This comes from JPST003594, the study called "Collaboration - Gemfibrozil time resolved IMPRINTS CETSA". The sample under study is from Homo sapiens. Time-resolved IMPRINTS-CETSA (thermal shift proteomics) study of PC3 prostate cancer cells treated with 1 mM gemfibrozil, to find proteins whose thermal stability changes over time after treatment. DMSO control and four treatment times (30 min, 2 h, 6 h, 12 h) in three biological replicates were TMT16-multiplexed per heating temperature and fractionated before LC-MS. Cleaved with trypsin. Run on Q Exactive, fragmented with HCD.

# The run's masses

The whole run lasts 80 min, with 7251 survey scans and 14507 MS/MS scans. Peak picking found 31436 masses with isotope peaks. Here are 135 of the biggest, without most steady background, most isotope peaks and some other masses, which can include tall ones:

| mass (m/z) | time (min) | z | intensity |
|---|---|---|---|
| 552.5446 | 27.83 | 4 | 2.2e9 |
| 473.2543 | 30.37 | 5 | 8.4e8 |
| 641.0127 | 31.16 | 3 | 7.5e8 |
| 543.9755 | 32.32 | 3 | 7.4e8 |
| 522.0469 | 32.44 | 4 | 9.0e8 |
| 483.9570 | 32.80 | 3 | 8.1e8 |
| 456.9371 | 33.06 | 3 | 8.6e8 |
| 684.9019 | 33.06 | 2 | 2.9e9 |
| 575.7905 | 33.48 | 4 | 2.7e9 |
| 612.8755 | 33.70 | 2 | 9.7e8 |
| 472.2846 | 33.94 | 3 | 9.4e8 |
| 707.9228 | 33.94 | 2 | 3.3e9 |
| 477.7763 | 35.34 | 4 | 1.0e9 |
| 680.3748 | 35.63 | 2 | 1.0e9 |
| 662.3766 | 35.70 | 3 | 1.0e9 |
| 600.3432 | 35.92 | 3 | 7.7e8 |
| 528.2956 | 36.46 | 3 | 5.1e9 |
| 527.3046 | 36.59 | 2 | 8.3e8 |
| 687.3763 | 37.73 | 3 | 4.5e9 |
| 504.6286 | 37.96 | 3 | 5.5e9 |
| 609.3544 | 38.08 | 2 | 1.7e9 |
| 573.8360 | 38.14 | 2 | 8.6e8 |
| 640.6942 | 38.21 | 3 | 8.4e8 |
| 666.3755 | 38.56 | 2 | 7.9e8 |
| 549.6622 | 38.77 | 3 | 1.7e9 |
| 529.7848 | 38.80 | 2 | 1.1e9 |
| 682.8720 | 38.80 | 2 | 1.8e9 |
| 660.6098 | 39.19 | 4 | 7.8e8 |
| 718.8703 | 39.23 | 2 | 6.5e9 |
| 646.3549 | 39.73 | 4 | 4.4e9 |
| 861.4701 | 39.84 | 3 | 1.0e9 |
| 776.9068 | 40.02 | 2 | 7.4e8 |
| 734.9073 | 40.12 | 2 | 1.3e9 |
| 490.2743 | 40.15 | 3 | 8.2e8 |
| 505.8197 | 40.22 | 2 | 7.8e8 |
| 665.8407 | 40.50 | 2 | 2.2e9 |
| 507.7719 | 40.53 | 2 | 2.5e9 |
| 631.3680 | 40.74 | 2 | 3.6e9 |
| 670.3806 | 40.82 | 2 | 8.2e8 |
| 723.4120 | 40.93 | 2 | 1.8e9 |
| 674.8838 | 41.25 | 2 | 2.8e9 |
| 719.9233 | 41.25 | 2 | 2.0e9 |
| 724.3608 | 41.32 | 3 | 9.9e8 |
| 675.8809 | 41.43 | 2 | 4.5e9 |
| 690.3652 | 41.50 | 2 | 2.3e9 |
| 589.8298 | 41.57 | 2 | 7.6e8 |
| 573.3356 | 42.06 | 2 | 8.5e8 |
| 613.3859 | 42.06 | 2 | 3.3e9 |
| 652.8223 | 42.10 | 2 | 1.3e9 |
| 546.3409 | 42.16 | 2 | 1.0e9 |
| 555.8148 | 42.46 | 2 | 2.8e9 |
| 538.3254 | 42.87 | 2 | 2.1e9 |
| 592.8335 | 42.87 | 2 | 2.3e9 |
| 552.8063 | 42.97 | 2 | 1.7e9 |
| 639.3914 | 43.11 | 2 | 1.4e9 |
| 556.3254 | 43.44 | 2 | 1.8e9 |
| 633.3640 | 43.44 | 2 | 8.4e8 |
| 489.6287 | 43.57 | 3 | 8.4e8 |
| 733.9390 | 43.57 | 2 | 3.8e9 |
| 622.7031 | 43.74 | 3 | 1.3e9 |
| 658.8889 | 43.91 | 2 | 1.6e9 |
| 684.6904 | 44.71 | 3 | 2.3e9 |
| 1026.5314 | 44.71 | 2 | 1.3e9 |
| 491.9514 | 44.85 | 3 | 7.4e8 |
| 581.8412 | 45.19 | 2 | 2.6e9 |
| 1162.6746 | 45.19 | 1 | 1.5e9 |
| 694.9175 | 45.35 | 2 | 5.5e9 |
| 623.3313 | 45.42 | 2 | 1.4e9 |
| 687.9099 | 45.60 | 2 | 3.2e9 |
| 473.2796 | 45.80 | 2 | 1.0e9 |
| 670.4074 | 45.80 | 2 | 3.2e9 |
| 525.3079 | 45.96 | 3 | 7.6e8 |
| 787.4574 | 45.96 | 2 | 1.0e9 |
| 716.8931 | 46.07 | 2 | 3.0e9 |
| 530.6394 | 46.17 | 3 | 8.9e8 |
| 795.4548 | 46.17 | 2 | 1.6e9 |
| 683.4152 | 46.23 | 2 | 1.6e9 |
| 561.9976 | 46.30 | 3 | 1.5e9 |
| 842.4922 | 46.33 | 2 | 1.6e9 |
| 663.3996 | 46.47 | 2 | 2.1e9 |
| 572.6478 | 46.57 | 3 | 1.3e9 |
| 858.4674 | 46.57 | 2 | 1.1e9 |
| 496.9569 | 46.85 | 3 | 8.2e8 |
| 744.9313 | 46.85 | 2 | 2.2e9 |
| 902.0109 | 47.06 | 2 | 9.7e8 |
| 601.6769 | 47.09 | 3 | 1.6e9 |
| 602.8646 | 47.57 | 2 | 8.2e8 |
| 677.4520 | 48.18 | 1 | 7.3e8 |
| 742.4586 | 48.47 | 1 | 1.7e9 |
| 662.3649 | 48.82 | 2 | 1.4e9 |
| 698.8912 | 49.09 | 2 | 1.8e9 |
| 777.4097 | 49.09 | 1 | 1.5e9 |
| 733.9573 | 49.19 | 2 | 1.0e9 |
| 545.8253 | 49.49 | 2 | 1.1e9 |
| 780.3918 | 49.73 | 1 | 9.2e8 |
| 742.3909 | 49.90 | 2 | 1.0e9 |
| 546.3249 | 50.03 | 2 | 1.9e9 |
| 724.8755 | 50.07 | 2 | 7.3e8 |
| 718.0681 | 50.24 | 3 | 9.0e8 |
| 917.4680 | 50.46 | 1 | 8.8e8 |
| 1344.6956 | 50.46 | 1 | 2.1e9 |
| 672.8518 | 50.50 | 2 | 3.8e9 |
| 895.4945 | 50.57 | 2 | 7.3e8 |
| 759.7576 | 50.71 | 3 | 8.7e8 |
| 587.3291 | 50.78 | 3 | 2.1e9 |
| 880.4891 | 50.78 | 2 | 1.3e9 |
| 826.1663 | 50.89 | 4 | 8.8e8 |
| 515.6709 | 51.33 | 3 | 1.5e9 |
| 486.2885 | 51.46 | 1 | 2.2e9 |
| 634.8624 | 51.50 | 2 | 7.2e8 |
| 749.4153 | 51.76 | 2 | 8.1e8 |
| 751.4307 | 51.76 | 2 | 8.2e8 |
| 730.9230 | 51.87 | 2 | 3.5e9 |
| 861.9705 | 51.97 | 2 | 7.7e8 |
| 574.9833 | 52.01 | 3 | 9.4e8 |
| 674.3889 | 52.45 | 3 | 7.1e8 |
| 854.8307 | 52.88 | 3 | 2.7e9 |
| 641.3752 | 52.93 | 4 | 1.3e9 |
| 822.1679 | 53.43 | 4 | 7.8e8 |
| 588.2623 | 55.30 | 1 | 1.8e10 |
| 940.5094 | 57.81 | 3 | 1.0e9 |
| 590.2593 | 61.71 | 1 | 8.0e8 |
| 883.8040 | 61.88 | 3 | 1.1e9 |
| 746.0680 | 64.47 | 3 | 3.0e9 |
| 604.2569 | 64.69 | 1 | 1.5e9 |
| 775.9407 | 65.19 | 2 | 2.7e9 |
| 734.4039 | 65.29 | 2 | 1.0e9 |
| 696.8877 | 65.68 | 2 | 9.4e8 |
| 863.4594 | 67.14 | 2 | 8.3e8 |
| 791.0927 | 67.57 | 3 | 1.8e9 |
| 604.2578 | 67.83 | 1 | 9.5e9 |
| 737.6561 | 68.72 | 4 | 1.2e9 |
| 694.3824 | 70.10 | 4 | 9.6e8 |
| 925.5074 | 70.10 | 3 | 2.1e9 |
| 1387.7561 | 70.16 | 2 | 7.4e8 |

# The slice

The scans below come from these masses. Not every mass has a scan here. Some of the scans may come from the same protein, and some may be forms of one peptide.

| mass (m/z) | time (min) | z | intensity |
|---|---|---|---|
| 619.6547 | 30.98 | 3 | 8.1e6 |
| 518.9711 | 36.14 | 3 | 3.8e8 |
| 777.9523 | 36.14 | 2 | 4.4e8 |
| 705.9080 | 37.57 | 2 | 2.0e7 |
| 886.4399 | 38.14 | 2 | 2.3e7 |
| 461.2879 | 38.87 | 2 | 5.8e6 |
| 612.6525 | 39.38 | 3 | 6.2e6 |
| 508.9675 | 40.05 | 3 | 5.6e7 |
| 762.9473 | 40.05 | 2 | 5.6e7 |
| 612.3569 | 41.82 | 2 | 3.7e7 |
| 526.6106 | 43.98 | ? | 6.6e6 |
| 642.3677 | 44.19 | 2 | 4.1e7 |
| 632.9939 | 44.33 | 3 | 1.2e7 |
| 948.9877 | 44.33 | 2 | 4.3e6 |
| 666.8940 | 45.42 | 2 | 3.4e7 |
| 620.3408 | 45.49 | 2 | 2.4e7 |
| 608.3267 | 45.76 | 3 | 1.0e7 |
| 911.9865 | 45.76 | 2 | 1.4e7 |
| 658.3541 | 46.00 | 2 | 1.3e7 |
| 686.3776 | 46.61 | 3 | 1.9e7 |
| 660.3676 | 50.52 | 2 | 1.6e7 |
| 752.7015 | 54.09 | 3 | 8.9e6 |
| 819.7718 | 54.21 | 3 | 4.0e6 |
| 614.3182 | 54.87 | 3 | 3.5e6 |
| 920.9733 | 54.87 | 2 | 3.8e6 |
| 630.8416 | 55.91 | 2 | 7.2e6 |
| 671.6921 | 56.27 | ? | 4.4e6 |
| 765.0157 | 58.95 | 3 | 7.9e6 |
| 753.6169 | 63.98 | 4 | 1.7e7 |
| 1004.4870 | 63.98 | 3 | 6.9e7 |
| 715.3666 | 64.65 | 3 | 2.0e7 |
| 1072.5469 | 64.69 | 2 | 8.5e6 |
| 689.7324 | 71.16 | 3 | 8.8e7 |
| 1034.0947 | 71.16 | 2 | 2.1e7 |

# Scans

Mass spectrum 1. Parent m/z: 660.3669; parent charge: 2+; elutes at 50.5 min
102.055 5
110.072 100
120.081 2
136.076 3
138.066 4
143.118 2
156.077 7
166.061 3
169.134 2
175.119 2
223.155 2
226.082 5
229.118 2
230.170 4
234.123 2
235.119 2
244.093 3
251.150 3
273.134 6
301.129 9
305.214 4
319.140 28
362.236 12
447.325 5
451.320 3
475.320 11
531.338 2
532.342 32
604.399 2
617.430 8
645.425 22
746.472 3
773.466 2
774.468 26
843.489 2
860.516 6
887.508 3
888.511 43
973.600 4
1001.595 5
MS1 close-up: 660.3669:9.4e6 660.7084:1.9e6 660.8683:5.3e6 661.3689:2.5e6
Peaks accounted for: y2 +HY 319.140 | b1 +(tmtpro)-G 362.236 | b2 +I 475.320 | b3 +G 532.342 | b4 +I 645.425 | b5 +E 774.468 | b6 +N 888.511 | b7 +I 1001.595 | y2-H2O 301.129 | a2 447.325 | a4 617.430 | a5 746.472 | a6 860.516 | a7 973.600 | internal IH-CO 223.155 | internal EN-H2O 226.082 | internal EN 244.093 | internal IH 251.150 | immonium E 102.055 | immonium H 110.072 | immonium Y 136.076 | tag ion 305.214
Rank 1: (tmtpro)-GIGIENIHY
Match confidence: 99%
Runners-up: none found
Source protein: Malignant T-cell-amplified sequence 1 (MCTS1, Q9ULC4) (or a close relative)

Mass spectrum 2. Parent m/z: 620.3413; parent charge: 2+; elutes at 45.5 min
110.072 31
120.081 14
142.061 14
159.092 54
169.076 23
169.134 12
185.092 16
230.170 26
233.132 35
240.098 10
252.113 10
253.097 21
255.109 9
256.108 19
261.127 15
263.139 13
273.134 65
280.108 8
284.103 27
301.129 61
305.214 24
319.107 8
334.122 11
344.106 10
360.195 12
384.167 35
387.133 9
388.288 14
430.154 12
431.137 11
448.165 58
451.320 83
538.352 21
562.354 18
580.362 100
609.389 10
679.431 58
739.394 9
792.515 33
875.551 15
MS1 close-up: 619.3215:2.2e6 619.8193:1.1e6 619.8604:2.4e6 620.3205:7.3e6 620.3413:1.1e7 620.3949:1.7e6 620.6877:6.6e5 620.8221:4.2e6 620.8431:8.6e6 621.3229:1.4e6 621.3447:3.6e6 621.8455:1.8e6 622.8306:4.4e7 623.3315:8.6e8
Peaks accounted for: y1 +K(tmtpro) 451.320 | y2 +E 580.362 | y3 +V 679.431 | y4 +L 792.515 | b2 +NW 301.129 | b3 +M(ox) 448.165 | y2-H2O 562.354 | y5-CH4SO 875.551 | b2-NH3 284.103 | b3-CH4SO 384.167 | b3-H2O 430.154 | b3-NH3 431.137 | a2 273.134 | internal M(ox)L-CO 233.132 | internal M(ox)L 261.127 | internal WM(ox) 334.122 | internal M(ox)LV 360.195 | immonium W 159.092 | tag ion 305.214
Rank 1: NWM(ox)LVEK(tmtpro)
Match confidence: 99%
Runners-up: none found
Source protein: Adenosine kinase (ADK, P55263)

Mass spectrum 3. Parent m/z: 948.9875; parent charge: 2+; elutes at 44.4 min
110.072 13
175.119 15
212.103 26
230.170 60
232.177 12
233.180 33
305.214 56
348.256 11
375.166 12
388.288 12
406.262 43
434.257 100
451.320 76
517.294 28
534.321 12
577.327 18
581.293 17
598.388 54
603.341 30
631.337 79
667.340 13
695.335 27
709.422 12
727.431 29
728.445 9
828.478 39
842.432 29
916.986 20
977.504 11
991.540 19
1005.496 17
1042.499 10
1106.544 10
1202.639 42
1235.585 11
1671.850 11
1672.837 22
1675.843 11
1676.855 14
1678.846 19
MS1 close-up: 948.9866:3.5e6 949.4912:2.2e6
Peaks accounted for: y1 +K(tmtpro) 451.320 | y2 +F 598.388 | y3 +E 727.431 | y4 +T 828.478 | y5 +Y 991.540 | y7 +PN 1202.639 | b1 +(tmtpro)-E 434.257 | b2 +M(ox) 581.293 | b3 +N 695.335 | y3-H2O 709.422 | b2-CH4SO 517.294 | b3-CH4SO 631.337 | b5-CH4SO 842.432 | b6-CH4SO 1005.496 | b7-CH4SO 1106.544 | b8-CH4SO 1235.585 | a1 406.262 | a3 667.340 | p-CH4SO 2+ 916.986 | internal NP 212.103 | internal PNY 375.166 | tag ion 305.214
Rank 1: (tmtpro)-EM(ox)NPNYTEFK(tmtpro)
Match confidence: 99%
Runners-up: none found
Source protein: Glycogen synthase kinase-3 beta (GSK3B, P49841) (or a close relative)

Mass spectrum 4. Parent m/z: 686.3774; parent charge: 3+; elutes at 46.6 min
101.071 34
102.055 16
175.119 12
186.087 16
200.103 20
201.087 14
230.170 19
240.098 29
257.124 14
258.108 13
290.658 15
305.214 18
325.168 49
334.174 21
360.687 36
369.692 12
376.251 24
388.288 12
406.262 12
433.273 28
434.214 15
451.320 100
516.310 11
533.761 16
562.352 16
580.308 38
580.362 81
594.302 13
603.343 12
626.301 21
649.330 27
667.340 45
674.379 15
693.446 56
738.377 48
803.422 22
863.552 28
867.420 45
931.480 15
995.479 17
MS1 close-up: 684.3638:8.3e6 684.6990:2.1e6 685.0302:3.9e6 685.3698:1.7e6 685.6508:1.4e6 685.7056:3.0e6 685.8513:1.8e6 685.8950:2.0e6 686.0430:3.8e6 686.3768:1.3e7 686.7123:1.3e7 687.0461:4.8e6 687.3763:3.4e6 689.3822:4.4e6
Peaks accounted for: y1 +K(tmtpro) 451.320 | y2 +E 580.362 | y3 +L 693.446 | y5 +GL 863.552 | b1 +(tmtpro)-A 376.251 | b2 +G 433.273 | b3 +M(ox) 580.308 | b4 +S 667.340 | b5 +A 738.377 | b6 +E 867.420 | b7 +Q 995.479 | y2-H2O 562.352 | b3-CH4SO 516.310 | b4-CH4SO 603.343 | b4-H2O 649.330 | b5-CH4SO 674.379 | b6-CH4SO 803.422 | b7-CH4SO 931.480 | internal QG 186.087 | internal QA 200.103 | internal AE 201.087 | internal EQ-H2O 240.098 | internal AQG 257.124 | internal EQ 258.108 | immonium Q 101.071 | immonium E 102.055 | tag ion 305.214
Rank 1: (tmtpro)-AGM(ox)SAEQAQGLLEK(tmtpro)
Match confidence: 99%
Runners-up: none found
Source protein: Glutathione S-transferase kappa 1 (GSTK1, Q9Y2Q3)

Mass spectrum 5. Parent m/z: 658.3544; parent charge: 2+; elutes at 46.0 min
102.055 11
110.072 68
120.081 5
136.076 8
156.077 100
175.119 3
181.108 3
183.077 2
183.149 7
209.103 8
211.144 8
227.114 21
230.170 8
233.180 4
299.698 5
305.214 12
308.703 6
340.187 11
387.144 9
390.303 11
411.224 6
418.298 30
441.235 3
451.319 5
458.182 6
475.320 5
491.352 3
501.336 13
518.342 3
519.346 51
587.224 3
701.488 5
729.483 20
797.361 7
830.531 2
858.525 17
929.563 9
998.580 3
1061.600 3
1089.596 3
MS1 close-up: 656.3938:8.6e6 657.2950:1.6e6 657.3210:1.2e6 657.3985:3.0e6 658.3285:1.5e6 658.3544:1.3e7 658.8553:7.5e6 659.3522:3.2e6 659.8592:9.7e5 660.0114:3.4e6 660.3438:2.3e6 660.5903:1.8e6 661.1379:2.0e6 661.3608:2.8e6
Peaks accounted for: y1 +H 156.077 | y2 +A 227.114 | y3 +C(cam) 387.144 | y4 +A 458.182 | y5 +E 587.224 | y7 +PL 797.361 | b1 +(tmtpro)-L 418.298 | b2 +T 519.346 | b4 +PL 729.483 | b5 +E 858.525 | b6 +A 929.563 | b7 +C(cam) 1089.596 | y2-H2O 209.103 | b2-H2O 501.336 | a1 390.303 | a2 491.352 | a4 701.488 | a5 830.531 | a7 1061.600 | internal PL-CO 183.149 | internal PL 211.144 | internal PLE 340.187 | internal PLEA 411.224 | internal TPLE 441.235 | immonium E 102.055 | immonium H 110.072 | tag ion 305.214
Rank 1: (tmtpro)-LTPLEAC(cam)AH
Match confidence: 99%
Runners-up: none found
Source protein: Glycogen synthase kinase-3 beta (GSK3B, P49841)

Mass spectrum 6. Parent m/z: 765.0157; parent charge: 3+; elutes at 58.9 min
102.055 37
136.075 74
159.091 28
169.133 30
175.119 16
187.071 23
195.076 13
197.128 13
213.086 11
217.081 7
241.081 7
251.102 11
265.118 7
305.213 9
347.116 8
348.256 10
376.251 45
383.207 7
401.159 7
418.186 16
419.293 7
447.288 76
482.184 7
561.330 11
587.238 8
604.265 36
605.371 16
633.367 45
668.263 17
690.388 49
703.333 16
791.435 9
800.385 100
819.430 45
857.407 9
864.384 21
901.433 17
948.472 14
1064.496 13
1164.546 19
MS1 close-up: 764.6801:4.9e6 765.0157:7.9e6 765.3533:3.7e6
Peaks accounted for: y1 +R 175.119 | y3 +C(cam)M(ox) 482.184 | y4 +W 668.263 | y6 +PV 864.384 | b1 +(tmtpro)-A 376.251 | b2 +A 447.288 | b3 +W 633.367 | b4 +G 690.388 | b5 +E 819.430 | b6 +E 948.472 | b8 +TD 1164.546 | y3-CH4SO 418.186 | y4-CH4SO 604.265 | y5-CH4SO 703.333 | y6-CH4SO 800.385 | y7-CH4SO 901.433 | y8-CH4SO 1064.496 | a1 348.256 | a2 419.293 | a3 605.371 | a5 791.435 | internal PV-CO 169.133 | internal GE 187.071 | internal PV 197.128 | internal TD 217.081 | internal YT 265.118 | internal WC(cam) 347.116 | internal PVW 383.207 | immonium E 102.055 | immonium Y 136.075 | immonium W 159.091 | tag ion 305.213
Rank 1: (tmtpro)-AAWGEETDYTPVWC(cam)M(ox)R isolated at M+1
Match confidence: 98%
Runners-up: none found
Source protein: Uroporphyrinogen decarboxylase (UROD, P06132)

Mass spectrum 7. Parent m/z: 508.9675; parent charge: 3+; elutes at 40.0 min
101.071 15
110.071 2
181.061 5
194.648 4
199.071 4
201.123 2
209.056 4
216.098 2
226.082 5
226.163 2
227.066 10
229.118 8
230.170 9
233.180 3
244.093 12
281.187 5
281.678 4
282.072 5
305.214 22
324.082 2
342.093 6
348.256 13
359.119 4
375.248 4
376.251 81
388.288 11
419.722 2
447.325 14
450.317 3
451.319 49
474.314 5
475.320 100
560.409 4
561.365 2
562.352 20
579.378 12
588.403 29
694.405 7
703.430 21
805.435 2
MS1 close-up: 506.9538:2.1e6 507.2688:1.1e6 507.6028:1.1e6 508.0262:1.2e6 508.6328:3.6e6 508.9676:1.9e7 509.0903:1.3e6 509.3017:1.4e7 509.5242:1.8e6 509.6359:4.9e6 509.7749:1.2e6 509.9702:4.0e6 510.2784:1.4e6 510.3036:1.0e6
Peaks accounted for: y1 +K(tmtpro) 451.319 | y1 2+ 226.163 | y2 +Q 579.378 | y3 +D 694.405 | b1 +(tmtpro)-A 376.251 | b2 +V 475.320 | b3 +L 588.403 | b4 +D 703.430 | y2-H2O 561.365 | y2-NH3 562.352 | y2-NH3 2+ 281.678 | y4-NH3 805.435 | a1 348.256 | a2 447.325 | a3 560.409 | internal LD-CO 201.123 | internal DQ-CO 216.098 | internal LD 229.118 | internal DQ 244.093 | internal DQD 359.119 | immonium Q 101.071 | tag ion 305.214
Rank 1: (tmtpro)-AVLDQDQK(tmtpro)
Match confidence: 99%
Runners-up: none found
Source protein: Adenosine kinase (ADK, P55263)

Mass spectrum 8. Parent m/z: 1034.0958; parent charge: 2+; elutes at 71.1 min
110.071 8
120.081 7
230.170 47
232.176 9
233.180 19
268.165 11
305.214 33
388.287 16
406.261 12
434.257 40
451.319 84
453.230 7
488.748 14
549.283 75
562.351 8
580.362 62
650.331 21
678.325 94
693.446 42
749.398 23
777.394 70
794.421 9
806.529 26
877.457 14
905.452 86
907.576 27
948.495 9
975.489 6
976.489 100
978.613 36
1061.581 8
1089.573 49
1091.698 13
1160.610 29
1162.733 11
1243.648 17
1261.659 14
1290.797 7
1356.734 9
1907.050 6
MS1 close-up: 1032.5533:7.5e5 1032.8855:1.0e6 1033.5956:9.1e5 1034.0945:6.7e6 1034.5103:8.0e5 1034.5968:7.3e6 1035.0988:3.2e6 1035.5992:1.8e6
Peaks accounted for: y1 +K(tmtpro) 451.319 | y2 +E 580.362 | y3 +I 693.446 | y4 +L 806.529 | y5 +T 907.576 | y6 +A 978.613 | y7 +I 1091.698 | y8 +A 1162.733 | y9 +Q 1290.797 | b1 +(tmtpro)-E 434.257 | b2 +D 549.283 | b3 +E 678.325 | b4 +V 777.394 | b5 +Q 905.452 | b6 +A 976.489 | b7 +I 1089.573 | b8 +A 1160.610 | b9 +T 1261.659 | y2-H2O 562.351 | b9-H2O 1243.648 | b10-H2O 1356.734 | a1 406.261 | a3 650.331 | a4 749.398 | a5 877.457 | a6 948.495 | a7 1061.581 | tag ion 305.214
Rank 1: (tmtpro)-EDEVQAIATLIEK(tmtpro)
Match confidence: 99%
Runners-up: none found
Source protein: Coiled-coil domain-containing protein 43 (CCDC43, Q96MW1)

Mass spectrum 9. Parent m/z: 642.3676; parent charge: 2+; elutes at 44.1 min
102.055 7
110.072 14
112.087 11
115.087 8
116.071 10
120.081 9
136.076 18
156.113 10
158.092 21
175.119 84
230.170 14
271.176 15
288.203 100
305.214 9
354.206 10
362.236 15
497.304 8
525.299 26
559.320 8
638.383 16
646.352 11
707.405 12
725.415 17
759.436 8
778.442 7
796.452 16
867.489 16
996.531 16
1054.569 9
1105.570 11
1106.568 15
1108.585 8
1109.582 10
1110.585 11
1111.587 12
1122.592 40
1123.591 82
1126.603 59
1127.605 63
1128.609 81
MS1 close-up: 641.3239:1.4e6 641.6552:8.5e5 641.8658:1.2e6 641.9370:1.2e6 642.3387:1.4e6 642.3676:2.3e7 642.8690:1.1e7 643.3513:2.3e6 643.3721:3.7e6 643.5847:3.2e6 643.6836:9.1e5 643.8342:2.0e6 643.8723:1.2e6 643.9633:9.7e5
Peaks accounted for: y1 +R 175.119 | y2 +L 288.203 | y5 +AAE 559.320 | y6 +S 646.352 | y7 +I 759.436 | b1 +(tmtpro)-G 362.236 | b2 +Y 525.299 | b3 +I 638.383 | b4 +S 725.415 | b5 +A 796.452 | b6 +A 867.489 | b7 +E 996.531 | y1-NH3 158.092 | y2-NH3 271.176 | b4-H2O 707.405 | b5-H2O 778.442 | a2 497.304 | immonium E 102.055 | immonium R-NH3 112.087 | immonium Y 136.076 | tag ion 305.214
Rank 1: (tmtpro)-GYISAAELR
Match confidence: 99%
Runners-up: none found
Source protein: Calmodulin-1 (CALM1, P0DP23)

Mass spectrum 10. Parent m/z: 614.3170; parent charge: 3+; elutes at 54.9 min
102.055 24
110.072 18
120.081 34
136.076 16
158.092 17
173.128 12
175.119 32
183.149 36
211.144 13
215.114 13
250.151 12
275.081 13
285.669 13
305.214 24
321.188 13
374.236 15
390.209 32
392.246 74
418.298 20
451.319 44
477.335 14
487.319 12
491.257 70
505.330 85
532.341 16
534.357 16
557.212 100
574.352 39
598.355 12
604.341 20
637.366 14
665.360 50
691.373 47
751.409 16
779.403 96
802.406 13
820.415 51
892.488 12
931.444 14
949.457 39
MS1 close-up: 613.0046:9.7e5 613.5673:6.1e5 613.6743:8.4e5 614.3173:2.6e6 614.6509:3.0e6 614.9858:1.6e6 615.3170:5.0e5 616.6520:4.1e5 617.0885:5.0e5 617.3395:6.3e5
Peaks accounted for: y1 +R 175.119 | y4 +SAG 390.209 | y5 +T 491.257 | y6 +I 604.341 | y7 +S 691.373 | y8 +E 820.415 | y9 +E 949.457 | b1 +(tmtpro)-S 392.246 | b2 +L 505.330 | b3 +C(cam) 665.360 | b4 +N 779.403 | b5 +L 892.488 | y1-NH3 158.092 | y2-NH3 215.114 | y8-H2O 802.406 | y9-H2O 931.444 | b2-H2O 487.319 | a2 477.335 | a3 637.366 | a4 751.409 | internal C(cam)N 275.081 | immonium E 102.055 | tag ion 305.214
Rank 1: (tmtpro)-SLC(cam)NLEESITSAGR
Match confidence: 99%
Runners-up: none found
Source protein: Protein FAM98B (FAM98B, Q52LJ0)

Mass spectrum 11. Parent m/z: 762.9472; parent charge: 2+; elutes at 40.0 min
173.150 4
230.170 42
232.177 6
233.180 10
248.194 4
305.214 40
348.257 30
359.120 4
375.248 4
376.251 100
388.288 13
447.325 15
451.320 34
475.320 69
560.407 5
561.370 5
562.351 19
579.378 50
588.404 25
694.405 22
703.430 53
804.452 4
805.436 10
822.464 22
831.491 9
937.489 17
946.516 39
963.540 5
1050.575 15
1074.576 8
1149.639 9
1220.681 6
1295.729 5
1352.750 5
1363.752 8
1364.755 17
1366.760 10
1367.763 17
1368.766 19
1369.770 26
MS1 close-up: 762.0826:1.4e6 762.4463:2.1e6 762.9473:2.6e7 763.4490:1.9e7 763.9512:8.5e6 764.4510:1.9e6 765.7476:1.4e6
The same neutral mass as scan 7, in a different charge state and at about the same time. Shared peaks include scan 7's b1, b2, b3, b4, y1, y2 and y3.
Peaks accounted for: y1 +K(tmtpro) 451.320 | y2 +Q 579.378 | y3 +D 694.405 | y4 +Q 822.464 | y5 +D 937.489 | y6 +L 1050.575 | y7 +V 1149.639 | b1 +(tmtpro)-A 376.251 | b2 +V 475.320 | b3 +L 588.404 | b4 +D 703.430 | b5 +Q 831.491 | b6 +D 946.516 | b7 +Q 1074.576 | y2-H2O 561.370 | y2-NH3 562.351 | y4-H2O 804.452 | y4-NH3 805.436 | a1 348.257 | a2 447.325 | a3 560.407 | internal DQD 359.120 | tag ion 305.214
Rank 1: (tmtpro)-AVLDQDQK(tmtpro)
Match confidence: 99%
Runners-up: none found
Source protein: Adenosine kinase (ADK, P55263)

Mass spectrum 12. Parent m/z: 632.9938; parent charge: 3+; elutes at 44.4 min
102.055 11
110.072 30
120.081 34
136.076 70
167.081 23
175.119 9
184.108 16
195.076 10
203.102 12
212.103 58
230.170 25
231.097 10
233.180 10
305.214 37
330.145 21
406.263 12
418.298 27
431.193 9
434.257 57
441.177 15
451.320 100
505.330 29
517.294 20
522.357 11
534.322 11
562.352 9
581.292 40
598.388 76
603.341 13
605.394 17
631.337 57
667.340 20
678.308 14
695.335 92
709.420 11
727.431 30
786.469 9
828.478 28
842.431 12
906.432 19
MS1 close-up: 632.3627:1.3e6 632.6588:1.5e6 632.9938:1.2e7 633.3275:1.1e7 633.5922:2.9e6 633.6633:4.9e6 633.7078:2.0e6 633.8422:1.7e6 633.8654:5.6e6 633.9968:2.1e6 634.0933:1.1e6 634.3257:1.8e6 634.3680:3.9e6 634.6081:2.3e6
The same neutral mass as scan 3, at another charge and at about the same time. Recurring here: scan 3's b1, b2, b3, y1, y2, y3 and y4.
Peaks accounted for: y1 +K(tmtpro) 451.320 | y2 +F 598.388 | y3 +E 727.431 | y4 +T 828.478 | b1 +(tmtpro)-E 434.257 | b2 +M(ox) 581.292 | b3 +N 695.335 | b5 +PN 906.432 | y3-H2O 709.420 | b2-CH4SO 517.294 | b3-CH4SO 631.337 | b3-NH3 678.308 | b5-CH4SO 842.431 | a1 406.263 | a3 667.340 | internal NP-CO 184.108 | internal TE-CO 203.102 | internal NP 212.103 | internal TE 231.097 | immonium E 102.055 | immonium F 120.081 | immonium Y 136.076 | tag ion 305.214
Rank 1: (tmtpro)-EM(ox)NPNYTEFK(tmtpro)
Match confidence: 99%
Runners-up: none found
Source protein: Glycogen synthase kinase-3 beta (GSK3B, P49841) (or a close relative)

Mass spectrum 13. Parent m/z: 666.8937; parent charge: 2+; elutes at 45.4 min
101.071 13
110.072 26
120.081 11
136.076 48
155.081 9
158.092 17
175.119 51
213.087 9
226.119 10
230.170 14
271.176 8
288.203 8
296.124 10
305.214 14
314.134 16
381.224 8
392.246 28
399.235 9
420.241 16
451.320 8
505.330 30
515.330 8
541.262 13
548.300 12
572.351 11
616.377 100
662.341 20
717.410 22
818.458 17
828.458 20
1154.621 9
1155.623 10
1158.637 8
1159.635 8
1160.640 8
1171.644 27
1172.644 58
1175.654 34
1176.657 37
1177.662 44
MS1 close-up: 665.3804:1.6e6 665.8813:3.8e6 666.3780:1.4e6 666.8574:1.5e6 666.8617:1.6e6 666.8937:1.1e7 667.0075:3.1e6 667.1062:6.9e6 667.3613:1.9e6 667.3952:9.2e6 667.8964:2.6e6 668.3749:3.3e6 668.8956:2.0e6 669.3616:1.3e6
Peaks accounted for: y1 +R 175.119 | y2 +I 288.203 | y4 +VQ 515.330 | y5 +T 616.377 | y7 +PD 828.458 | b1 +(tmtpro)-S 392.246 | b2 +L 505.330 | b4 +PD 717.410 | b5 +T 818.458 | y1-NH3 158.092 | y2-NH3 271.176 | y3-NH3 399.235 | internal PDT-H2O 296.124 | internal PDT 314.134 | internal PDTVQ 541.262 | immonium Q 101.071 | tag ion 305.214
Rank 1: (tmtpro)-SLPDTVQIR
Match confidence: 99%
Runners-up: none found
Source protein: Eukaryotic translation initiation factor 6 (EIF6, P56537)

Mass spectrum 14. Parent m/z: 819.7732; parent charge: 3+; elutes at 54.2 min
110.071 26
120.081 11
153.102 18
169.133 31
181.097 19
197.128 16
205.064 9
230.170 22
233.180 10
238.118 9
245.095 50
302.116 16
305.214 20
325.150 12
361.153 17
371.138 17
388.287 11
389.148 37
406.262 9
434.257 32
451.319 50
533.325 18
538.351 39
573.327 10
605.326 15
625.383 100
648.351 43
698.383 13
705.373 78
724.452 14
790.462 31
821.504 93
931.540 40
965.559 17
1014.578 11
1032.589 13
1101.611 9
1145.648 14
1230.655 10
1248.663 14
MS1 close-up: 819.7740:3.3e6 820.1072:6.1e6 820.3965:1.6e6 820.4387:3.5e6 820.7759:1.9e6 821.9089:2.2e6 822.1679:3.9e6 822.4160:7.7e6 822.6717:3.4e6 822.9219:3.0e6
Peaks accounted for: y1 +K(tmtpro) 451.319 | y2 +S 538.351 | y3 +S 625.383 | y4 +V 724.452 | y5 +P 821.504 | y7 +GS 965.559 | y9 2+ +PM(ox) 605.326 | b1 +(tmtpro)-E 434.257 | b2 +V 533.325 | b3 +D 648.351 | b4 +G 705.373 | b6 +LL 931.540 | b7 +T 1032.589 | b9 +SE 1248.663 | y9-CH4SO 1145.648 | y9-CH4SO 2+ 573.327 | b7-H2O 1014.578 | b8-H2O 1101.611 | b9-H2O 1230.655 | a1 406.262 | internal PV-CO 169.133 | internal PV 197.128 | internal M(ox)G 205.064 | internal PM(ox) 245.095 | internal PM(ox)G 302.116 | internal PM(ox)GS 389.148 | tag ion 305.214
Rank 1: (tmtpro)-EVDGLLTSEPM(ox)GSPVSSK(tmtpro)
Match confidence: 99%
Runners-up: none found
Source protein: Ataxin-2-like protein (ATXN2L, Q8WWM7)

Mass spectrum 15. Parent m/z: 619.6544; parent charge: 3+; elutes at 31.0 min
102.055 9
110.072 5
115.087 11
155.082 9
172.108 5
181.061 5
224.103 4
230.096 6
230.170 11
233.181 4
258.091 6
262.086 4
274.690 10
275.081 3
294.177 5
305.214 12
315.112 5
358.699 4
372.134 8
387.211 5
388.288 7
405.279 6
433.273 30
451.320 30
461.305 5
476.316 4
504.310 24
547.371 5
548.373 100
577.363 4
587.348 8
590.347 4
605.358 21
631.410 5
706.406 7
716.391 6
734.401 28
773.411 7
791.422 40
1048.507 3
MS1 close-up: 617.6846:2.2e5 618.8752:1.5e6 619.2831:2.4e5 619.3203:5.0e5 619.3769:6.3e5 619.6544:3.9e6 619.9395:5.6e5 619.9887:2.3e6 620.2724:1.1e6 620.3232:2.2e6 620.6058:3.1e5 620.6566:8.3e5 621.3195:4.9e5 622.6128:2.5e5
Peaks accounted for: y1 +K(tmtpro) 451.320 | y2 +P 548.373 | y2 2+ 274.690 | b1 +(tmtpro)-Q 433.273 | b2 +A 504.310 | b3 +T 605.358 | b4 +E 734.401 | b5 +G 791.422 | b7 +PC(cam) 1048.507 | y3-CH4SO 631.410 | b3-H2O 587.348 | b4-H2O 716.391 | b5-H2O 773.411 | a1 405.279 | a2 476.316 | a3 577.363 | a4 706.406 | internal GP 155.082 | internal PC(cam)-CO 230.096 | internal PC(cam) 258.091 | internal NM(ox) 262.086 | internal C(cam)N 275.081 | internal GPC(cam) 315.112 | internal PC(cam)N 372.134 | immonium E 102.055 | tag ion 305.214
Rank 1: (tmtpro)-QATEGPC(cam)NM(ox)PK(tmtpro)
Match confidence: 99%
Runners-up: none found
Source protein: Enoyl-CoA delta isomerase 2 (ECI2, O75521)

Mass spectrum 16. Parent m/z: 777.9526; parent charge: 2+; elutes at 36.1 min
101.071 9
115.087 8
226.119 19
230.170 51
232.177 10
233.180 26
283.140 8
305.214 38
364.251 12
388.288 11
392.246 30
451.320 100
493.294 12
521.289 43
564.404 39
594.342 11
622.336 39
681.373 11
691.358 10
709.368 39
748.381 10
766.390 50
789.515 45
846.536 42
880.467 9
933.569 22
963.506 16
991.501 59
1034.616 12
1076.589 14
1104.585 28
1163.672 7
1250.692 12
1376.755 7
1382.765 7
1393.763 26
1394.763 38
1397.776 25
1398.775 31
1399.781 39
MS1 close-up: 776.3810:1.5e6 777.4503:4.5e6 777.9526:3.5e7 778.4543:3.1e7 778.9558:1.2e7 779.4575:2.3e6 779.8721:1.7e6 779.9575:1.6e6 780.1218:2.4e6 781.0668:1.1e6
Peaks accounted for: y1 +K(tmtpro) 451.320 | y2 +I 564.404 | y4 +PQ 789.515 | y5 +G 846.536 | y6 +S 933.569 | y7 +T 1034.616 | b1 +(tmtpro)-S 392.246 | b2 +E 521.289 | b3 +T 622.336 | b4 +S 709.368 | b5 +G 766.390 | b7 +PQ 991.501 | b8 +I 1104.585 | b4-H2O 691.358 | b5-H2O 748.381 | a1 364.251 | a2 493.294 | a3 594.342 | a4 681.373 | a7 963.506 | a8 1076.589 | internal PQ 226.119 | internal GPQ 283.140 | immonium Q 101.071 | tag ion 305.214
Rank 1: (tmtpro)-SETSGPQIK(tmtpro)
Match confidence: 99%
Runners-up: none found
Source protein: Nuclear migration protein nudC (NUDC, Q9Y266)

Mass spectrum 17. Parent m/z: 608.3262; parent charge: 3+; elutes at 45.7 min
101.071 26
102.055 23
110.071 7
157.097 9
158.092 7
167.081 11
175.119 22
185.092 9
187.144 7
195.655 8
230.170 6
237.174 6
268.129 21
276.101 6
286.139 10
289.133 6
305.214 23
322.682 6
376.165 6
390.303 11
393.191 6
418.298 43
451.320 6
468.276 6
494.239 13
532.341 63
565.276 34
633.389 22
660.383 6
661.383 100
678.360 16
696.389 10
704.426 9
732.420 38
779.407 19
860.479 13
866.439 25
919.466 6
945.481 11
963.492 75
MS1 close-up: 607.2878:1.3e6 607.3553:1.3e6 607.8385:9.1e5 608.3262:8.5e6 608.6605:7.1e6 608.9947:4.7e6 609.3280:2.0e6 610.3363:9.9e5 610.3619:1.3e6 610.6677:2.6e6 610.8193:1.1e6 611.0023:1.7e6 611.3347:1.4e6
Peaks accounted for: y1 +R 175.119 | y3 +SM 393.191 | y4 +T 494.239 | y5 +A 565.276 | y6 +I 678.360 | y7 +T 779.407 | y8 +S 866.439 | y9 +P 963.492 | b1 +(tmtpro)-L 418.298 | b2 +N 532.341 | b3 +E 661.383 | b4 +A 732.420 | b5 +Q 860.479 | y1-NH3 158.092 | y2-NH3 289.133 | y3-NH3 376.165 | y9-H2O 945.481 | a1 390.303 | a3 633.389 | a4 704.426 | internal PS-CO 157.097 | internal PS-H2O 167.081 | internal PS 185.092 | internal PST-H2O 268.129 | internal PST 286.139 | immonium Q 101.071 | immonium E 102.055 | tag ion 305.214
Rank 1: (tmtpro)-LNEAQPSTIATSMR
Match confidence: 99%
Runners-up: none found
Source protein: Eukaryotic translation initiation factor 6 (EIF6, P56537)

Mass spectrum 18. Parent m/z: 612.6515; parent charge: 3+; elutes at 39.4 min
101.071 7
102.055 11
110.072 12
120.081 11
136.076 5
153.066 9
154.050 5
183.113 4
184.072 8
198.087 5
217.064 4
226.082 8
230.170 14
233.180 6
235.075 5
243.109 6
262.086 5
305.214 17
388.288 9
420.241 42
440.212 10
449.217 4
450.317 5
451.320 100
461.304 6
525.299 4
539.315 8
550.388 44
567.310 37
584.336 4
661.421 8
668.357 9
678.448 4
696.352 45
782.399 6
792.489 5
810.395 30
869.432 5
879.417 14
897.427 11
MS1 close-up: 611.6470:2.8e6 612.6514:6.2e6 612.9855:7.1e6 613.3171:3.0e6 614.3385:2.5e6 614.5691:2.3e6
Peaks accounted for: y1 +K(tmtpro) 451.320 | y2 +V 550.388 | y3 +Q 678.448 | y4 +N 792.489 | b1 +(tmtpro)-D 420.241 | b2 +F 567.310 | b3 +E 696.352 | b4 +N 810.395 | b5 +S 897.427 | y3-NH3 661.421 | b5-H2O 879.417 | a2 539.315 | a3 668.357 | a4 782.399 | a5 869.432 | internal SM(ox)-H2O 217.064 | internal SM(ox) 235.075 | internal NQ 243.109 | internal M(ox)N 262.086 | immonium Q 101.071 | immonium E 102.055 | immonium F 120.081 | tag ion 305.214
Rank 1: (tmtpro)-DFENSM(ox)NQVK(tmtpro)
Match confidence: 99%
Runners-up: none found
Source protein: Enoyl-CoA delta isomerase 2 (ECI2, O75521)

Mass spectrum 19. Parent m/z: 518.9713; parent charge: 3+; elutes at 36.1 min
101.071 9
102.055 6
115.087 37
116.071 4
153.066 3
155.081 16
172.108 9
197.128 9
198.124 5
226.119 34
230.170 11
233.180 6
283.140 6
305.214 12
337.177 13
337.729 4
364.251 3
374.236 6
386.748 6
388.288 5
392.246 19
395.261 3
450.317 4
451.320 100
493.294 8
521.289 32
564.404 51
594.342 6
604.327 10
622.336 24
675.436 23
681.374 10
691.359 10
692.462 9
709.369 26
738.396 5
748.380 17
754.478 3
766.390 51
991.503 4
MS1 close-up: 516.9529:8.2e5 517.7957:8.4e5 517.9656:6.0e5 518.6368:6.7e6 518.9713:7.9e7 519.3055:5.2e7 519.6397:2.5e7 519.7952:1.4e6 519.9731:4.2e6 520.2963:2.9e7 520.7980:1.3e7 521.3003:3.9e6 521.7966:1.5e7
The same neutral mass as scan 16, in a different charge state and at about the same time. Recurring here: that scan's b1, b2, b3, b4, b5, b7, y1 and y2.
Peaks accounted for: y1 +K(tmtpro) 451.320 | y2 +I 564.404 | y3 +Q 692.462 | y4 2+ +P 395.261 | b1 +(tmtpro)-S 392.246 | b2 +E 521.289 | b3 +T 622.336 | b4 +S 709.369 | b5 +G 766.390 | b7 +PQ 991.503 | y3-NH3 675.436 | y4-NH3 2+ 386.748 | b3-H2O 604.327 | b4-H2O 691.359 | b5-H2O 748.380 | a1 364.251 | a2 493.294 | a3 594.342 | a4 681.374 | a5 738.396 | internal GP 155.081 | internal PQ-CO 198.124 | internal PQ 226.119 | internal GPQ 283.140 | immonium Q 101.071 | immonium E 102.055 | tag ion 305.214
Rank 1: (tmtpro)-SETSGPQIK(tmtpro)
Match confidence: 99%
Runners-up: none found
Source protein: Nuclear migration protein nudC (NUDC, Q9Y266)

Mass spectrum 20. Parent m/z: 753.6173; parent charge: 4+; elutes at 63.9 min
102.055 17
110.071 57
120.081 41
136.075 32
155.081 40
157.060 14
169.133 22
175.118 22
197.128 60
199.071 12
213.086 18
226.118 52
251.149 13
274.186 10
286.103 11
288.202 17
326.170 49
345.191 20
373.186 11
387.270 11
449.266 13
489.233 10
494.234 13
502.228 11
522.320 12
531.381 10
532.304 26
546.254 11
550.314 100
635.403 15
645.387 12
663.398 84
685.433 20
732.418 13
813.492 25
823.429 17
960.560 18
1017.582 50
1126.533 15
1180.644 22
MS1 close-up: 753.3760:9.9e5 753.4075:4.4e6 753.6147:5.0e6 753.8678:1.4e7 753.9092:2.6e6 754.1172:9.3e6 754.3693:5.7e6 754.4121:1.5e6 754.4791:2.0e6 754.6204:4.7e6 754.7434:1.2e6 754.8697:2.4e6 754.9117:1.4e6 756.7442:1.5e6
Peaks accounted for: b2 +(tmtpro)-SG 449.266 | b3 +T 550.314 | b4 +I 663.398 | b5 +C(cam) 823.429 | b8 +SSE 1126.533 | b3-H2O 532.304 | b4-H2O 645.387 | a3 522.320 | a4 635.403 | internal PGA 226.118 | internal PGAF 373.186 | internal HLNE 494.234 | internal PGAFE 502.228 | immonium E 102.055 | immonium H 110.071 | immonium F 120.081 | immonium Y 136.075
Rank 1: (tmtpro)-SGTIC(cam)SSELPGAFEAAGFHLNEHLY
Match confidence: 60%
Runners-up: none found
Source protein: Calpain small subunit 1 (CAPNS1, P04632), if the peptide is right

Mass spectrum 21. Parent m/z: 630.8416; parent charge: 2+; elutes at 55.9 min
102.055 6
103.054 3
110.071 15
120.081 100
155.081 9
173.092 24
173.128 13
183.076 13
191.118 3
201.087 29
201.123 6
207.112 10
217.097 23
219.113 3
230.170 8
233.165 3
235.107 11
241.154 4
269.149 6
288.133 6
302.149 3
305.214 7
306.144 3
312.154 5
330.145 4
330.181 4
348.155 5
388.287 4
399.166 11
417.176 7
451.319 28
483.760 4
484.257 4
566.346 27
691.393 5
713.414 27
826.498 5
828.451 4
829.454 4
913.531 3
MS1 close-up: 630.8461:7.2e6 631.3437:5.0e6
Peaks accounted for: y1 +K(tmtpro) 451.319 | y2 +D 566.346 | y3 +F 713.414 | y4 +L 826.498 | y5 +S 913.531 | b2 +EA 201.087 | b3 +F 348.155 | b2-H2O 183.076 | b3-H2O 330.145 | b4-H2O 417.176 | a1 102.055 | a2 173.092 | internal SL-CO 173.128 | internal AF-CO 191.118 | internal SL 201.123 | internal FS-CO 207.112 | internal FS-H2O 217.097 | internal AF 219.113 | internal FS 235.107 | internal AFS-H2O 288.133 | internal AFS 306.144 | immonium F 120.081 | tag ion 305.214
Rank 1: EAFSLFDK(tmtpro)
Match confidence: 99%
Runners-up: none found
Source protein: Calmodulin-1 (CALM1, P0DP23) (or a close relative)

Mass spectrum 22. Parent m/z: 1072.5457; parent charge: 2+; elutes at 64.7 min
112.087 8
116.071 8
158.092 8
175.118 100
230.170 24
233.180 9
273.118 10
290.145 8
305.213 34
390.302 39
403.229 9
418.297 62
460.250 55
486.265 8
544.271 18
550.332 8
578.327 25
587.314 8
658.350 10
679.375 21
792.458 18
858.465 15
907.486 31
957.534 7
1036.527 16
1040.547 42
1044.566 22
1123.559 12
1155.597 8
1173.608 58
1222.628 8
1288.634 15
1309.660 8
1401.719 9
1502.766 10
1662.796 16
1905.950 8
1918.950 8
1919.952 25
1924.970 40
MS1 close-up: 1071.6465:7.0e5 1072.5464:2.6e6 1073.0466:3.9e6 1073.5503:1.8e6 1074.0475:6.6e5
Peaks accounted for: y1 +R 175.118 | y2 +D 290.145 | y3 +I 403.229 | b1 +(tmtpro)-L 418.297 | b2 +C(cam) 578.327 | b3 +T 679.375 | b4 +L 792.458 | b5 +D 907.486 | b6 +E 1036.527 | b7 +S 1123.559 | b8 +V 1222.628 | b9 +S 1309.660 | y1-NH3 158.092 | y2-NH3 273.118 | y4-CH4SO 486.265 | y5-CH4SO 587.314 | y6-CH4SO 658.350 | y8-CH4SO 858.465 | y9-CH4SO 957.534 | y10-CH4SO 1044.566 | y11-CH4SO 1173.608 | y12-CH4SO 1288.634 | y13-CH4SO 1401.719 | y14-CH4SO 1502.766 | y15-CH4SO 1662.796 | a1 390.302 | a2 550.332 | p-CH4SO 2+ 1040.547 | immonium R-NH3 112.087 | tag ion 305.213
Rank 1: (tmtpro)-LC(cam)TLDESVSLATM(ox)IDR
Match confidence: 99%
Runners-up: none found
Source protein: NIF3-like protein 1 (NIF3L1, Q9GZT8)

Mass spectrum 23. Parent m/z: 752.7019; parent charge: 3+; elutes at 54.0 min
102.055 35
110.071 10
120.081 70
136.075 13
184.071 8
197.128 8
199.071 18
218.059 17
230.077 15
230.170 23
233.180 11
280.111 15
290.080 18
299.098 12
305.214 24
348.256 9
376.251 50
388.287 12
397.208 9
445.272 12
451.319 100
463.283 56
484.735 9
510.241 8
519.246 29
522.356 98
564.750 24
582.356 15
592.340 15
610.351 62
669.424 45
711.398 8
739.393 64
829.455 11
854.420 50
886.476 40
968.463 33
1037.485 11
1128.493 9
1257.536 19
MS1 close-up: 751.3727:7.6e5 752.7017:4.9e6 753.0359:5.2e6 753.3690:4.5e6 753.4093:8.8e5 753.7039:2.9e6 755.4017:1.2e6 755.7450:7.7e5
Peaks accounted for: y1 +K(tmtpro) 451.319 | y2 +A 522.356 | y3 +F 669.424 | y4 +C(cam) 829.455 | y5 +G 886.476 | b1 +(tmtpro)-A 376.251 | b2 +S 463.283 | b3 +F 610.351 | b4 +E 739.393 | b5 +N(deam) 854.420 | b6 +N 968.463 | b7 +C(cam) 1128.493 | b8 +E 1257.536 | b2-H2O 445.272 | b3-H2O 592.340 | a1 348.256 | a3 582.356 | a4 711.398 | internal GC(cam) 218.059 | internal N(deam)N 230.077 | internal C(cam)E 290.080 | immonium E 102.055 | immonium F 120.081 | tag ion 305.214
Rank 1: (tmtpro)-ASFEN(deam)NC(cam)EIGC(cam)FAK(tmtpro)
Match confidence: 98%
Runners-up: none found
Source protein: Eukaryotic translation initiation factor 6 (EIF6, P56537)

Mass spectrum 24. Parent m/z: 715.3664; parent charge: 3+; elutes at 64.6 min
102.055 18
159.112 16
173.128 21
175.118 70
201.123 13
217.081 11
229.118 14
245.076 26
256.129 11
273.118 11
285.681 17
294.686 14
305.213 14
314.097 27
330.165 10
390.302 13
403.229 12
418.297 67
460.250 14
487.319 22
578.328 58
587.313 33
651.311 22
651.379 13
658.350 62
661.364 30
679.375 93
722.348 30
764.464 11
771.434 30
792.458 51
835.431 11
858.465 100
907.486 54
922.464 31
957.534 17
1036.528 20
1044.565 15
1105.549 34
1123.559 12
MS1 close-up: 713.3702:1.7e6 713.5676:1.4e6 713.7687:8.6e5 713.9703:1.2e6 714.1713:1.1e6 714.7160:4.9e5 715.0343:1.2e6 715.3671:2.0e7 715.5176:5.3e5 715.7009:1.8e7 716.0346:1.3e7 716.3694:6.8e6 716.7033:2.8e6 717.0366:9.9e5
Same neutral mass as scan 22, in a different charge state and at about the same time. Recurring here: scan 22's b2, b3, b4, b5, b6, b7, y1 and y3.
Peaks accounted for: y1 +R 175.118 | y3 +ID 403.229 | y5 +TM(ox) 651.311 | y6 +A 722.348 | y7 +L 835.431 | y8 +S 922.464 | b1 +(tmtpro)-L 418.297 | b2 +C(cam) 578.328 | b3 +T 679.375 | b4 +L 792.458 | b5 +D 907.486 | b6 +E 1036.528 | b7 +S 1123.559 | y2-NH3 273.118 | y5-CH4SO 587.313 | y6-CH4SO 658.350 | y7-CH4SO 771.434 | y8-CH4SO 858.465 | y9-CH4SO 957.534 | y10-CH4SO 1044.565 | b3-H2O 661.364 | b7-H2O 1105.549 | a1 390.302 | a3 651.379 | a4 764.464 | internal SL-CO 173.128 | internal SL 201.123 | internal ES 217.081 | internal LD 229.118 | internal DE 245.076 | internal TLD 330.165 | immonium E 102.055 | tag ion 305.213
Rank 1: (tmtpro)-LC(cam)TLDESVSLATM(ox)IDR
Match confidence: 99%
Runners-up: none found
Source protein: NIF3-like protein 1 (NIF3L1, Q9GZT8)

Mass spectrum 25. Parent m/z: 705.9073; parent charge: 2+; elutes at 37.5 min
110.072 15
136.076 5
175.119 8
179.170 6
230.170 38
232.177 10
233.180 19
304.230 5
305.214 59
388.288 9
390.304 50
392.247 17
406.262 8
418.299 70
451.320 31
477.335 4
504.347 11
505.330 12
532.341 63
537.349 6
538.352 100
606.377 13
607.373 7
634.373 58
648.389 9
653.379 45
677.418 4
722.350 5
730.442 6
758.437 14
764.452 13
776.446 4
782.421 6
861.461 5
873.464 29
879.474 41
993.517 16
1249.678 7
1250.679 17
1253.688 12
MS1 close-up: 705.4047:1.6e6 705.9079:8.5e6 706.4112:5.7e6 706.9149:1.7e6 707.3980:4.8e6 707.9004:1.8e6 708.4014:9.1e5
Peaks accounted for: y1 +K(tmtpro) 451.320 | y2 +S 538.352 | y3 +N(deam) 653.379 | y4 +E 782.421 | y5 +P 879.474 | y6 +N 993.517 | b1 +(tmtpro)-I 418.299 | b2 +N 532.341 | b4 +PE 758.437 | b5 +N(deam) 873.464 | y5-H2O 861.461 | a1 390.304 | a2 504.347 | a4 730.442 | tag ion 305.214
Rank 1: (tmtpro)-INPEN(deam)SK(tmtpro)
Match confidence: 99%
Runners-up: none found
Source protein: Nuclear migration protein nudC (NUDC, Q9Y266)

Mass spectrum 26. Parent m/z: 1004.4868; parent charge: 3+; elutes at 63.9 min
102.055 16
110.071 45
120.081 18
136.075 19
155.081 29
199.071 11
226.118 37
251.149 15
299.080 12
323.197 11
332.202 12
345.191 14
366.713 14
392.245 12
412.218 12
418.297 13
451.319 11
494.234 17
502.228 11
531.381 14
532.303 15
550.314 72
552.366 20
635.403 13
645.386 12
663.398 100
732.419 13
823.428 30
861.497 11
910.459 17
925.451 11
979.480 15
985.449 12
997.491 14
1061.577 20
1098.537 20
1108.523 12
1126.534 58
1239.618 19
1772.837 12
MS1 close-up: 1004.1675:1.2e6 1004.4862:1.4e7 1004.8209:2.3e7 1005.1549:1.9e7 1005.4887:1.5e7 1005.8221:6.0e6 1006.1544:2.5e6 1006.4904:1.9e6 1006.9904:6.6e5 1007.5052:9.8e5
Peaks accounted for: y7 925.451 | y16 1772.837 | b1 +(tmtpro)-S 392.245 | b3 +GT 550.314 | b4 +I 663.398 | b5 +C(cam) 823.428 | b6 +S 910.459 | b7 +S 997.491 | b8 +E 1126.534 | b9 +L 1239.618 | b3-H2O 532.303 | b4-H2O 645.386 | b7-H2O 979.480 | b8-H2O 1108.523 | a4 635.403 | a8 1098.537 | internal PG 155.081 | internal PGA 226.118 | internal HL 251.149 | internal HLNE 494.234 | internal PGAFE 502.228 | immonium E 102.055 | immonium H 110.071 | immonium F 120.081 | immonium Y 136.075
Rank 1: (tmtpro)-SGTIC(cam)SSELPGAFEAAGFHLNEHLY
Match confidence: 90%
Runners-up: none found
Source protein: Calpain small subunit 1 (CAPNS1, P04632)

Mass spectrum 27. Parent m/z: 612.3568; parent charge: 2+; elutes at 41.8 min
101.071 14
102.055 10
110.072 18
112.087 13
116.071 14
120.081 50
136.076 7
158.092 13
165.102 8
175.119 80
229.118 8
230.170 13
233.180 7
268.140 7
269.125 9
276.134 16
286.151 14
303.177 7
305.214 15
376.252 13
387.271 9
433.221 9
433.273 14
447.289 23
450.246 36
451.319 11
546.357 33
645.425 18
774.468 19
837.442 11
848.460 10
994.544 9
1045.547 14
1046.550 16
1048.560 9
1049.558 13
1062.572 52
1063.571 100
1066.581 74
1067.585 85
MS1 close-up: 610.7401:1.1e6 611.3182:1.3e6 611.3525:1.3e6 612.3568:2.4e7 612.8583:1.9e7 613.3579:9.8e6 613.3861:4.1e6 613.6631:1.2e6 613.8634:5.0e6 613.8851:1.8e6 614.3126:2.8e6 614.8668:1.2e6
Peaks accounted for: y1 +R 175.119 | y2 +Q 303.177 | y3 +F 450.246 | y7 848.460 | b1 +(tmtpro)-A 376.252 | b2 +A 447.289 | b3 +V 546.357 | b4 +V 645.425 | b5 +E 774.468 | y1-NH3 158.092 | y2-NH3 286.151 | y3-NH3 433.221 | immonium Q 101.071 | immonium E 102.055 | immonium R-NH3 112.087 | immonium F 120.081 | tag ion 305.214
Rank 1: (tmtpro)-AAVVEFQR
Match confidence: 99%
Runners-up: none found
Source protein: 26S proteasome non-ATPase regulatory subunit 11 (PSMD11, O00231)

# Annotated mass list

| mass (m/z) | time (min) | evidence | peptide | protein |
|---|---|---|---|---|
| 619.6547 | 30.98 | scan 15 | (tmtpro)-QATEGPC(cam)NM(ox)PK(tmtpro) | ECI2 |
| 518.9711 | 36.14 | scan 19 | (tmtpro)-SETSGPQIK(tmtpro) | NUDC |
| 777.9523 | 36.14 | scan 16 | (tmtpro)-SETSGPQIK(tmtpro) | NUDC |
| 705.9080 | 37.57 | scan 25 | (tmtpro)-INPEN(deam)SK(tmtpro) | NUDC |
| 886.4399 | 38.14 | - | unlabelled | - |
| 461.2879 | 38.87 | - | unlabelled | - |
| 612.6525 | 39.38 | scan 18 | (tmtpro)-DFENSM(ox)NQVK(tmtpro) | ECI2 |
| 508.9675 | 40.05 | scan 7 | (tmtpro)-AVLDQDQK(tmtpro) | ADK |
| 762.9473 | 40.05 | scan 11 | (tmtpro)-AVLDQDQK(tmtpro) | ADK |
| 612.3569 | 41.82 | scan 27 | (tmtpro)-AAVVEFQR | PSMD11 |
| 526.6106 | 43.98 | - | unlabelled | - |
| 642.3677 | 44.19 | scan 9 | (tmtpro)-GYISAAELR | CALM1 |
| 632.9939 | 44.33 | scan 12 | (tmtpro)-EM(ox)NPNYTEFK(tmtpro) | GSK3B (or a close relative) |
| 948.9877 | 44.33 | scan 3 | (tmtpro)-EM(ox)NPNYTEFK(tmtpro) | GSK3B (or a close relative) |
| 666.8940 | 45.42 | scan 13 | (tmtpro)-SLPDTVQIR | EIF6 |
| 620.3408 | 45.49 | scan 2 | NWM(ox)LVEK(tmtpro) | ADK |
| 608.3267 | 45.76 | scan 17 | (tmtpro)-LNEAQPSTIATSMR | EIF6 |
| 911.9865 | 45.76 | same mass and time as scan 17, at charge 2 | (tmtpro)-LNEAQPSTIATSMR | EIF6 |
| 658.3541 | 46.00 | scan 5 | (tmtpro)-LTPLEAC(cam)AH | GSK3B |
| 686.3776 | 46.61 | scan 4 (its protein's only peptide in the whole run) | (tmtpro)-AGM(ox)SAEQAQGLLEK(tmtpro) | GSTK1 (rests on one peptide) |
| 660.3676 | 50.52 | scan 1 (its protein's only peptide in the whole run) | (tmtpro)-GIGIENIHY | MCTS1 (or a close relative) (rests on one peptide) |
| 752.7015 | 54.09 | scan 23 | (tmtpro)-ASFEN(deam)NC(cam)EIGC(cam)FAK(tmtpro) | EIF6 |
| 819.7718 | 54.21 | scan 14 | (tmtpro)-EVDGLLTSEPM(ox)GSPVSSK(tmtpro) | ATXN2L |
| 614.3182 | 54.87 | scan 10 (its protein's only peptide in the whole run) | (tmtpro)-SLC(cam)NLEESITSAGR | FAM98B (rests on one peptide) |
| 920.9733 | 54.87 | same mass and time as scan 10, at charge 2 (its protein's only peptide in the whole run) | (tmtpro)-SLC(cam)NLEESITSAGR | FAM98B (rests on one peptide) |
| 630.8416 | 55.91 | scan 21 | EAFSLFDK(tmtpro) | CALM1 (or a close relative) |
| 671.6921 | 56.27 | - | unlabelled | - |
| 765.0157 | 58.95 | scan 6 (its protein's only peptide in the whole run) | (tmtpro)-AAWGEETDYTPVWC(cam)M(ox)R isolated at M+1 | UROD (rests on one peptide) |
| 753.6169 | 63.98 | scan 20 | (tmtpro)-SGTIC(cam)SSELPGAFEAAGFHLNEHLY (uncertain) | CAPNS1, if the peptide is right |
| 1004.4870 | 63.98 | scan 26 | (tmtpro)-SGTIC(cam)SSELPGAFEAAGFHLNEHLY | CAPNS1 |
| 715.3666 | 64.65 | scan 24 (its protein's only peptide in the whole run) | (tmtpro)-LC(cam)TLDESVSLATM(ox)IDR | NIF3L1 (rests on one peptide) |
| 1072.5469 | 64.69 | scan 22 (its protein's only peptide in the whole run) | (tmtpro)-LC(cam)TLDESVSLATM(ox)IDR | NIF3L1 (rests on one peptide) |
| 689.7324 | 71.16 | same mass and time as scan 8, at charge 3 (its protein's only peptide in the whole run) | (tmtpro)-EDEVQAIATLIEK(tmtpro) | CCDC43 (rests on one peptide) |
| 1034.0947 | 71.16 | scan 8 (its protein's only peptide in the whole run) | (tmtpro)-EDEVQAIATLIEK(tmtpro) | CCDC43 (rests on one peptide) |

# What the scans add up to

- Scans 2, 7 and 11: 2 peptides of Adenosine kinase (ADK, P55263). These scans cover residues 172-178 and 300-307 of its 362 residues.
- Scans 3, 5 and 12: 2 peptides of Glycogen synthase kinase-3 beta (GSK3B, P49841). These scans cover residues 283-292 and 329-337 of its 420 residues. 1 of the peptides could also come from a close relative.
- Scans 9 and 21: 2 peptides of Calmodulin-1 (CALM1, P0DP23). These scans cover residues 15-22 and 99-107 of its 149 residues. 1 of the peptides could also come from a close relative.
- Scans 13, 17 and 23: 3 peptides of Eukaryotic translation initiation factor 6 (EIF6, P56537). These scans cover residues 5-18, 87-95 and 224-237 of its 245 residues.
- Scans 15 and 18: 2 peptides of Enoyl-CoA delta isomerase 2 (ECI2, O75521). These scans cover residues 42-51 and 71-81 of its 394 residues.
- Scans 16, 19 and 25: 2 peptides of Nuclear migration protein nudC (NUDC, Q9Y266). These scans cover residues 97-105 and 269-275 of its 331 residues.